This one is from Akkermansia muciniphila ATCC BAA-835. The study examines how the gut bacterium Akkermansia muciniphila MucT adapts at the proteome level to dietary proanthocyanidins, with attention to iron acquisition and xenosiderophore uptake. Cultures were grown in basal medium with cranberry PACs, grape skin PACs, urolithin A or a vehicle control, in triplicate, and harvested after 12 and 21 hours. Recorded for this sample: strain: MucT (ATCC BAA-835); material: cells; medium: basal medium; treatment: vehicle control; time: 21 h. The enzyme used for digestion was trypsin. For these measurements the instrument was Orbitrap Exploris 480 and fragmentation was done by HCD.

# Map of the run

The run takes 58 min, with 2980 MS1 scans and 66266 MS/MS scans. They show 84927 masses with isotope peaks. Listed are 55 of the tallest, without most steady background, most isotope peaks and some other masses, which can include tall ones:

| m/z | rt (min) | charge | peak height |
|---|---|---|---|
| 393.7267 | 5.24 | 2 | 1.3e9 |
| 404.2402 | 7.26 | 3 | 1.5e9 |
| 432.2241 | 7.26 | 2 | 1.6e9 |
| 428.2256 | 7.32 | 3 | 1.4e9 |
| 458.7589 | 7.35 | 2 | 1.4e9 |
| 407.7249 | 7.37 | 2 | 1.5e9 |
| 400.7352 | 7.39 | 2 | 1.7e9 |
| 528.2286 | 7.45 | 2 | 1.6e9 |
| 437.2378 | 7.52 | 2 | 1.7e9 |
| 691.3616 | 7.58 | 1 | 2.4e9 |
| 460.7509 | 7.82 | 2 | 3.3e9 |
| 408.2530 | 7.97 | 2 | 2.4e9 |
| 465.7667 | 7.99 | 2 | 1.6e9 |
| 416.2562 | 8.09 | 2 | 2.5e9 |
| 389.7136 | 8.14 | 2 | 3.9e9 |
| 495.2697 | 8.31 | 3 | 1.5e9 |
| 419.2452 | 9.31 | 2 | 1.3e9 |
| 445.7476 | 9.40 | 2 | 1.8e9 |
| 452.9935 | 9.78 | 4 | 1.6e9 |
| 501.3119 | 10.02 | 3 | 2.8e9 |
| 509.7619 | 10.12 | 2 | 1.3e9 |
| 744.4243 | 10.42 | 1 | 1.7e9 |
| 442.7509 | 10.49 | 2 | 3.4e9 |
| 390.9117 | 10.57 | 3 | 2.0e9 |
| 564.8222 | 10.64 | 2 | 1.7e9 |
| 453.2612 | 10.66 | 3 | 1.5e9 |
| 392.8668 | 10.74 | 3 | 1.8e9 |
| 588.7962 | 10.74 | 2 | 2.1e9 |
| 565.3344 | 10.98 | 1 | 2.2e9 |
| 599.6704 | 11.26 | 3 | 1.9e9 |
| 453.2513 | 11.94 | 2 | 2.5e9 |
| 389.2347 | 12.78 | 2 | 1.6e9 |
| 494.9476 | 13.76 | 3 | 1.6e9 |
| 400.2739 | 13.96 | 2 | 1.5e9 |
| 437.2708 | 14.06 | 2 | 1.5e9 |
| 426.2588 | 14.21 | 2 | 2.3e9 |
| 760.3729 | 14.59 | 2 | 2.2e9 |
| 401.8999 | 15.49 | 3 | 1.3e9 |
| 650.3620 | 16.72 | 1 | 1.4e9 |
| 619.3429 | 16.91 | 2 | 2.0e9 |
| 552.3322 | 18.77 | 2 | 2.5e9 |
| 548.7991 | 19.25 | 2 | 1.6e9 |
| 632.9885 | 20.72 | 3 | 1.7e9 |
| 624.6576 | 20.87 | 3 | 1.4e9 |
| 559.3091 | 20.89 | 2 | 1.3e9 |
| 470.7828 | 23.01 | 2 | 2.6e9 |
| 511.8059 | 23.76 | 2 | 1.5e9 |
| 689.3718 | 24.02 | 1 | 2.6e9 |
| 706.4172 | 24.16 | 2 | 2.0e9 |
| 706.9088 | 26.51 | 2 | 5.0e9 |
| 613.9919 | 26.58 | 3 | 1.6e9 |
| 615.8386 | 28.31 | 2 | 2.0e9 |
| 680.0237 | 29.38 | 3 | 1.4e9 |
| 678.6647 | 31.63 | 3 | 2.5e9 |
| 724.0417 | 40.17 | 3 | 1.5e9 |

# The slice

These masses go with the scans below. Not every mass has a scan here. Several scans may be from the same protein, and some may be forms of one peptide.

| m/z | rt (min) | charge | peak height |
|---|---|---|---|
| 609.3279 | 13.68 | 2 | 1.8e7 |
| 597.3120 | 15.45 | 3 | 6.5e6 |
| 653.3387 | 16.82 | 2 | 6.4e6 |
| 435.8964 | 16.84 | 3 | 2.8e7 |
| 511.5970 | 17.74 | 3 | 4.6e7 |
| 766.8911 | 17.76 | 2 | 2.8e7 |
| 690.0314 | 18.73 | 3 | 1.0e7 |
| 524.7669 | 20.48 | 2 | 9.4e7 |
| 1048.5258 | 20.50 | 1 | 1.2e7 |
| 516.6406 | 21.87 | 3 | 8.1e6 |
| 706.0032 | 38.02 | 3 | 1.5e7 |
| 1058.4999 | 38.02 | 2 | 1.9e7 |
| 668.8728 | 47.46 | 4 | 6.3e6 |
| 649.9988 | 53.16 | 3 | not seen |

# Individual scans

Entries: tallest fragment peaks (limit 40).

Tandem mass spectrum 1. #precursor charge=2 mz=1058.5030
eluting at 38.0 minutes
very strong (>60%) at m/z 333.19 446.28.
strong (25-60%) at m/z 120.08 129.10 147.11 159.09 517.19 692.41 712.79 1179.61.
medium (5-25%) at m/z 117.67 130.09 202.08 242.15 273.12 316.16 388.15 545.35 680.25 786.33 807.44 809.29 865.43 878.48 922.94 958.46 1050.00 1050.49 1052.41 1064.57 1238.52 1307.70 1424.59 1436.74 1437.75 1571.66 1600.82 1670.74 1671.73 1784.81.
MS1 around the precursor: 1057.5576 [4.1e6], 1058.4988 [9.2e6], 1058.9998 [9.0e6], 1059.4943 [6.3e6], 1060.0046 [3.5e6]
Plausible peptides:
* SNADEYEKDSVADFVLWK, probability 99%
Interpreted peaks:
333.19 y2
446.28 y3
159.09 W immonium
712.79 b13^2
1179.61 y10
692.41 y5
129.10 y1-H2O
147.11 y1
120.08 F immonium
517.19 b5
202.08 b2
1307.70 y11
1424.59 b13
878.48 y7
388.15 b4
1052.41 b9
786.33 b14^2
1064.57 y9
1437.75 y12 M+1
1436.74 y12
545.35 y4
316.16 y2-NH3
807.44 y6
680.25 b6
1238.52 b11
809.29 b7
273.12 b3
130.09 y1-NH3
1571.66 b14
1670.74 b15

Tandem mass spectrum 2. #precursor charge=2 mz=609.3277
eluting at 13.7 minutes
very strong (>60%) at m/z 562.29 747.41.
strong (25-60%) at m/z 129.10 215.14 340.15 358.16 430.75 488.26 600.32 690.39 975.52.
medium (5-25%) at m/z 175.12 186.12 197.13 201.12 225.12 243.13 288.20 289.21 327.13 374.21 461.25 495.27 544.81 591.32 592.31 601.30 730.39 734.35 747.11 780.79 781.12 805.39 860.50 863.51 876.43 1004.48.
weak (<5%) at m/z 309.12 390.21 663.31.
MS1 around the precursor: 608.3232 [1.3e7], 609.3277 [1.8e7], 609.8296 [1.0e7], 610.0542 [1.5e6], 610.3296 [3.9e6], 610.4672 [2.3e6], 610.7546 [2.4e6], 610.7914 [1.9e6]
Plausible peptides:
* ELDLGKTANTR, probability 99%
Interpreted peaks:
747.41 y7
562.29 y5
600.32 p-H2O^2
975.52 y9
215.14 a2
340.15 b3-H2O
488.26 y9^2
358.16 b3
430.75 y8^2
690.39 y6
860.50 y8
461.25 y4
225.12 b2-H2O
544.81 y10^2
186.12 internal GK
374.21 y7^2
175.12 y1
243.13 b2
730.39 y7-NH3
390.21 y3
Looks chimeric with: QSQAAAEEVMR (2+, m/z 610.29): y5 663.31, y6 734.35, y7 805.39, y8 876.43, y9 1004.48

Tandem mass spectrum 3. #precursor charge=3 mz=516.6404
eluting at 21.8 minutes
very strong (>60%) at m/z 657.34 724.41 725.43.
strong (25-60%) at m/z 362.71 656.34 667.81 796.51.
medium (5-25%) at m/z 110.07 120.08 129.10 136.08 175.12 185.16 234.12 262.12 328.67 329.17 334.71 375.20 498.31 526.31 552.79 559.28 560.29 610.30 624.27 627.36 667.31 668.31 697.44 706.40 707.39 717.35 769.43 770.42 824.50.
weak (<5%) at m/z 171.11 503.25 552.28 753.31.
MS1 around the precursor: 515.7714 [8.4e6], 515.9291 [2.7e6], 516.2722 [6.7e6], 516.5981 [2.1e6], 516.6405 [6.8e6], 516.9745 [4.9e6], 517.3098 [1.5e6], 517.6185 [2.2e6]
Plausible peptides:
* RVLELGGVPTTHIR, probability 99%
Interpreted peaks:
725.43 b7
724.41 y6
362.71 y6^2
796.51 a8
824.50 b8
627.36 y5
526.31 y4
498.31 b4
175.12 y1
110.07 H immonium
334.71 b6^2
706.40 y6-H2O
120.08 b2-NH3^2
707.39 y6-NH3
171.11 internal LG
Looks chimeric with: NFLPPESAR (2+, m/z 515.77): b2 262.12, b3 375.20, y5 559.28, y6 656.34, y7 769.43

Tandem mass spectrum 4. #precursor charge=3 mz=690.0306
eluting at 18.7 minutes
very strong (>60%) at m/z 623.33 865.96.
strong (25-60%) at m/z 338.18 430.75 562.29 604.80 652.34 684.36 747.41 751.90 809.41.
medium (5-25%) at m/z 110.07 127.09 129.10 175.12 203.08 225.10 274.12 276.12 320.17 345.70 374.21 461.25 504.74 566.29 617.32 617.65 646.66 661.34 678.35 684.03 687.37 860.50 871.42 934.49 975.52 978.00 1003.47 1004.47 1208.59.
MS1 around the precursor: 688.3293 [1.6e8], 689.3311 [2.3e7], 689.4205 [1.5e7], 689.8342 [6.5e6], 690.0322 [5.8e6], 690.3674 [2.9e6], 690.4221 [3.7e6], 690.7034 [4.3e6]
Relative to scan 2, the neutral mass is about 850.43 Da heavier. Recurring here: that scan's y1, y4, y5, y7, y7^2, y8, y8^2 and y9. Shifted by that mass: that scan's b3 to 1208.59 (b10 here).
Plausible peptides:
* LSHLDERELDLGKTANTR, probability 99%
Interpreted peaks:
623.33 y16^3
865.96 y15^2
809.41 y14^2
652.34 b11-H2O^2
562.29 y5
684.36 p-NH3^3
751.90 y13^2
430.75 y8^2
604.80 b10^2
747.41 y7
338.18 b3
684.03 p-H2O^3
110.07 H immonium
860.50 y8
934.49 y16^2
1208.59 b10
320.17 b3-H2O
175.12 y1
461.25 y4
978.00 y17^2
566.29 b5
687.37 y12^2
374.21 y7^2
661.34 b11^2
975.52 y9
225.10 internal SH
345.70 y6^2

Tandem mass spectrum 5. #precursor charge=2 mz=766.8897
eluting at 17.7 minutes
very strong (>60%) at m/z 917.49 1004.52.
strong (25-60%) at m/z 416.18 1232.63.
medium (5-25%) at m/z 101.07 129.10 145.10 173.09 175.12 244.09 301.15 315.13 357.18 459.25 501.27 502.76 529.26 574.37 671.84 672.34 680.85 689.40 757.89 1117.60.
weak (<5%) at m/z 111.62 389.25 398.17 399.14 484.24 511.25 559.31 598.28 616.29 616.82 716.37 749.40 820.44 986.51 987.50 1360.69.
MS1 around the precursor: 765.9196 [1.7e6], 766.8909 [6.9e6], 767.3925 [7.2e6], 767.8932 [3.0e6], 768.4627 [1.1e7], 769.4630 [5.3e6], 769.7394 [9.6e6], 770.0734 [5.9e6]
Plausible peptides:
* TAQDISPMDGKTLR, probability 99%
Interpreted peaks:
1004.52 y9
917.49 y8
416.18 b4
1232.63 y11
574.37 y5
1117.60 y10
244.09 internal QD
101.07 Q immonium
672.34 y12-NH3^2
680.85 y12^2
173.09 b2
501.27 a5
145.10 a2
671.84 y12-H2O^2
459.25 y8^2
529.26 b5
301.15 b3
502.76 y9^2
757.89 p-H2O^2
315.13 internal AQD
689.40 y6
175.12 y1
357.18 internal QDI
616.29 b6
716.37 y13^2
389.25 y3
1360.69 y12
820.44 y7
398.17 b4-H2O
511.25 b5-H2O
616.82 y11^2
986.51 y9-H2O
559.31 y10^2
598.28 b6-H2O
987.50 y9-NH3

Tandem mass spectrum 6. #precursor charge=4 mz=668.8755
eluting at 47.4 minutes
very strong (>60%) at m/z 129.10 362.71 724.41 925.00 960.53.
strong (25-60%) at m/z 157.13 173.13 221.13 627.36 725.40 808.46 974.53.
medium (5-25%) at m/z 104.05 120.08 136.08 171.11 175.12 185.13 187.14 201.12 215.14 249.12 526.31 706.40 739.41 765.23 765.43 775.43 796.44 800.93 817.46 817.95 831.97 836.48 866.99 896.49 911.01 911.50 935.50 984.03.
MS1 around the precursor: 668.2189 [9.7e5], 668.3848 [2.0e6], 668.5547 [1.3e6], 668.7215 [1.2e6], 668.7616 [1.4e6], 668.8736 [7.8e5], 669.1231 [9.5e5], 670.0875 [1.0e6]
Plausible peptides:
* TFVMQDVFRRVLELGGVPTTHIR at M+1, probability 90%
Interpreted peaks:
925.00 b16^2
724.41 y6
362.71 y6^2
974.53 b17^2
221.13 a2
808.46 y21^3
627.36 y5
526.31 y4
120.08 F immonium
249.12 b2
775.43 y20^3
175.12 y1
171.11 internal LG
104.05 M immonium
706.40 y6-H2O

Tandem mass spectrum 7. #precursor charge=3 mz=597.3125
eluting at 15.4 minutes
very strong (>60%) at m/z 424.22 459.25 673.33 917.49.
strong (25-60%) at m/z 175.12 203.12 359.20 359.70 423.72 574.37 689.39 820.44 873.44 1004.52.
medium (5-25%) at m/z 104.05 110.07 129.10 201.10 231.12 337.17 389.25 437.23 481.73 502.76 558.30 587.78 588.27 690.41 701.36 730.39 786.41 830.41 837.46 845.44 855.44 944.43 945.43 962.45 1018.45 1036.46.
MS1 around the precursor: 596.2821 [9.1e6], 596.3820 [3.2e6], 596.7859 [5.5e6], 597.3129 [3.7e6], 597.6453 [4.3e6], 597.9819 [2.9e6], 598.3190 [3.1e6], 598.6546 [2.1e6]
Against scan 5, this peptide measures about 257.15 Da heavier. The peaks in common include that scan's y3, y5, y6, y7, y8, y8^2, y9 and y9^2. Moved by the same mass: that scan's b3 to 558.30 (b5 here), b4 to 673.33 (b6 here), b5 to 786.41 (b7 here), b6 to 873.44 (b8 here).
Plausible peptides:
* TRTAQDISPMDGKTLR, probability 99%
Interpreted peaks:
673.33 b6
917.49 y8
459.25 y8^2
873.44 b8
689.39 y6
1004.52 y9
574.37 y5
175.12 y1
820.44 y7
786.41 b7
502.76 y9^2
437.23 b8^2
855.44 b8-H2O
337.17 b6^2
558.30 b5
104.05 M immonium
845.44 a8
389.25 y3

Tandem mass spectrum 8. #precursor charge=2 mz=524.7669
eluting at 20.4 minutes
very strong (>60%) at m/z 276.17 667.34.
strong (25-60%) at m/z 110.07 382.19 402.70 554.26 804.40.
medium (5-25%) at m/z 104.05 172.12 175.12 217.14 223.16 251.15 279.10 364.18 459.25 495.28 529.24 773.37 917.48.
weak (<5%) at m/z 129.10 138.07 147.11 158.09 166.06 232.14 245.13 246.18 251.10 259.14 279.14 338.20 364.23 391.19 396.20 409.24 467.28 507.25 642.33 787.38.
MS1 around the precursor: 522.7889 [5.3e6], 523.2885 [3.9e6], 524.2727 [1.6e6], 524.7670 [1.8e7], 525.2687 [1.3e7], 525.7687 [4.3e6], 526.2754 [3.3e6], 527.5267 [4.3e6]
Plausible peptides:
* MLHLYDTR, probability 99%
Interpreted peaks:
276.17 y2
667.34 y5
402.70 y6^2
110.07 H immonium
382.19 b3
804.40 y6
554.26 y4
217.14 a2
529.24 internal HLYD
251.15 internal LH
223.16 internal LH-CO
773.37 b6
279.10 internal YD
459.25 y7^2
104.05 M immonium
364.18 b3-H2O
917.48 y7
495.28 b4
175.12 y1
391.19 y3
467.28 a4
251.10 internal YD-CO
259.14 y2-NH3
245.13 b2
364.23 internal LHL
158.09 y1-NH3
787.38 y6-NH3

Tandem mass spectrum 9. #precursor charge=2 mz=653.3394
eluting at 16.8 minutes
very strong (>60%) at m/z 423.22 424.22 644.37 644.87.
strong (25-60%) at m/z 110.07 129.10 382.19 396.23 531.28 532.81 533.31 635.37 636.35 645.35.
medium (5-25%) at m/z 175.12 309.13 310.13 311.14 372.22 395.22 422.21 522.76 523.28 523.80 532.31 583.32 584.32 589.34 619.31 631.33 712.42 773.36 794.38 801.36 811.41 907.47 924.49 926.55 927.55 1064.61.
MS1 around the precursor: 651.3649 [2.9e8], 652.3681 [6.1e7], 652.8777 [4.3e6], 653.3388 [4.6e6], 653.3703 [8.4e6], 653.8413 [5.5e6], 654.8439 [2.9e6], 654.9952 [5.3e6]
Relative to scan 8, this peptide measures about 257.14 Da heavier. The peaks in common include scan 8's b3, b6 and y1. Shifted by that mass, divided by the ion's charge: that scan's y2 to 533.31 (y4 here), y4 to 811.41 (y6 here), y5 to 924.49 (y7 here), y6^2 to 531.28 (y8^2 here).
Plausible peptides:
* MLHLYDTRTR, probability 99%
Interpreted peaks:
110.07 H immonium
382.19 b3
531.28 y8^2
533.31 y4
522.76 y8-NH3^2
907.47 y7-NH3
811.41 y6
794.38 y6-NH3
924.49 y7
175.12 y1
773.36 b6

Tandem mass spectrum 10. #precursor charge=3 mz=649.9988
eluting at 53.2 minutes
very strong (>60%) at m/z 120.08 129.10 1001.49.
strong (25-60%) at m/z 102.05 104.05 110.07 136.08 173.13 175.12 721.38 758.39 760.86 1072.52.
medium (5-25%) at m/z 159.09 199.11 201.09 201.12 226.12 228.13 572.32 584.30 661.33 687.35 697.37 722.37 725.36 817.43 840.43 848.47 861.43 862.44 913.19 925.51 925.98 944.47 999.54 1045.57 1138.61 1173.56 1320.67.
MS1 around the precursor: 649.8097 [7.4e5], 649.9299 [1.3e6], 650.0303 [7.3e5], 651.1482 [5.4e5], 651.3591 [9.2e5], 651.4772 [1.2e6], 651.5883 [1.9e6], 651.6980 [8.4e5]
Plausible peptides:
* AGVSLAEFTAGWADLFHR, probability 99%
Interpreted peaks:
120.08 F immonium
1001.49 y8
758.39 y6
1072.52 y9
110.07 H immonium
760.86 y13^2
173.13 internal SL-CO
175.12 y1
102.05 E immonium
687.35 y5
201.12 internal SL
944.47 y7
1173.56 y10
228.13 b3
201.09 internal AE
159.09 W immonium
572.32 y4

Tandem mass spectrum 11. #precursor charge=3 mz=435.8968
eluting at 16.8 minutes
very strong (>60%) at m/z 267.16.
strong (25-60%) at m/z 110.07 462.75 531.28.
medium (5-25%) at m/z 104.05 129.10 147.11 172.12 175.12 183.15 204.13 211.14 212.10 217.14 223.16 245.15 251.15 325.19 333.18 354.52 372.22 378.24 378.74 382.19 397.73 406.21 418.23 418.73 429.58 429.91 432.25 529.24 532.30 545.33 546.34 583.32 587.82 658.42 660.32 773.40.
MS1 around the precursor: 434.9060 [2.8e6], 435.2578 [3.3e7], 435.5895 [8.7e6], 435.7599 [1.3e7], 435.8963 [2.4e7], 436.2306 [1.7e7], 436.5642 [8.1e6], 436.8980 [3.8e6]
The same neutral mass as scan 9, in a different charge state and at about the same time. The peaks in common include that scan's b3, y1 and y8^2.
Plausible peptides:
* MLHLYDTRTR, probability 99%
Interpreted peaks:
267.16 y4^2
531.28 y8^2
462.75 y7^2
110.07 H immonium
217.14 a2
354.52 y8^3
529.24 internal HLYD
251.15 internal LH
587.82 y9^2
406.21 y6^2
382.19 b3
104.05 M immonium
223.16 internal LH-CO
175.12 y1
Looks chimeric with: NPLIVEGK (2+, m/z 435.26): y1 147.11, y2 204.13, b2 212.10, b3 325.19, y3 333.18, y4 432.25, y5 545.33

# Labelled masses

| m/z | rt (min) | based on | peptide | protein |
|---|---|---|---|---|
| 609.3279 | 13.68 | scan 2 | ELDLGKTANTR | cysS |
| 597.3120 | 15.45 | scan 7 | TRTAQDISPMDGKTLR | cysS |
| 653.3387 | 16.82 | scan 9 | MLHLYDTRTR | cysS |
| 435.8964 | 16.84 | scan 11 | MLHLYDTRTR | cysS |
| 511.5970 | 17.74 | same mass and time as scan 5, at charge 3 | TAQDISPMDGKTLR | cysS |
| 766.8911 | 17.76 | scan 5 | TAQDISPMDGKTLR | cysS |
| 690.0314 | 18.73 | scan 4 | LSHLDERELDLGKTANTR | cysS |
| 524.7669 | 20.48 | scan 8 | MLHLYDTR | cysS |
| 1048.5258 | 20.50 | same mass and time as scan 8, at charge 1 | MLHLYDTR | cysS |
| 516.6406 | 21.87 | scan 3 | RVLELGGVPTTHIR | cysS |
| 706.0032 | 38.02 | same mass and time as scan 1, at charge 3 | SNADEYEKDSVADFVLWK | cysS |
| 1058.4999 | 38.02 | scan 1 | SNADEYEKDSVADFVLWK | cysS |
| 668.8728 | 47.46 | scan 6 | TFVMQDVFRRVLELGGVPTTHIR at M+1 | cysS |
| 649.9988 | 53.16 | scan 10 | AGVSLAEFTAGWADLFHR | cysS |

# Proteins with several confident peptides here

- Scans 1, 2, 3, 4, 5, 6, 7, 8, 9, 10 and 11: 10 peptides of Cysteine--tRNA ligase (cysS, B2UQX2). These scans cover residues 1-24, 43-65, 81-98 and 155-190 of its 471 residues.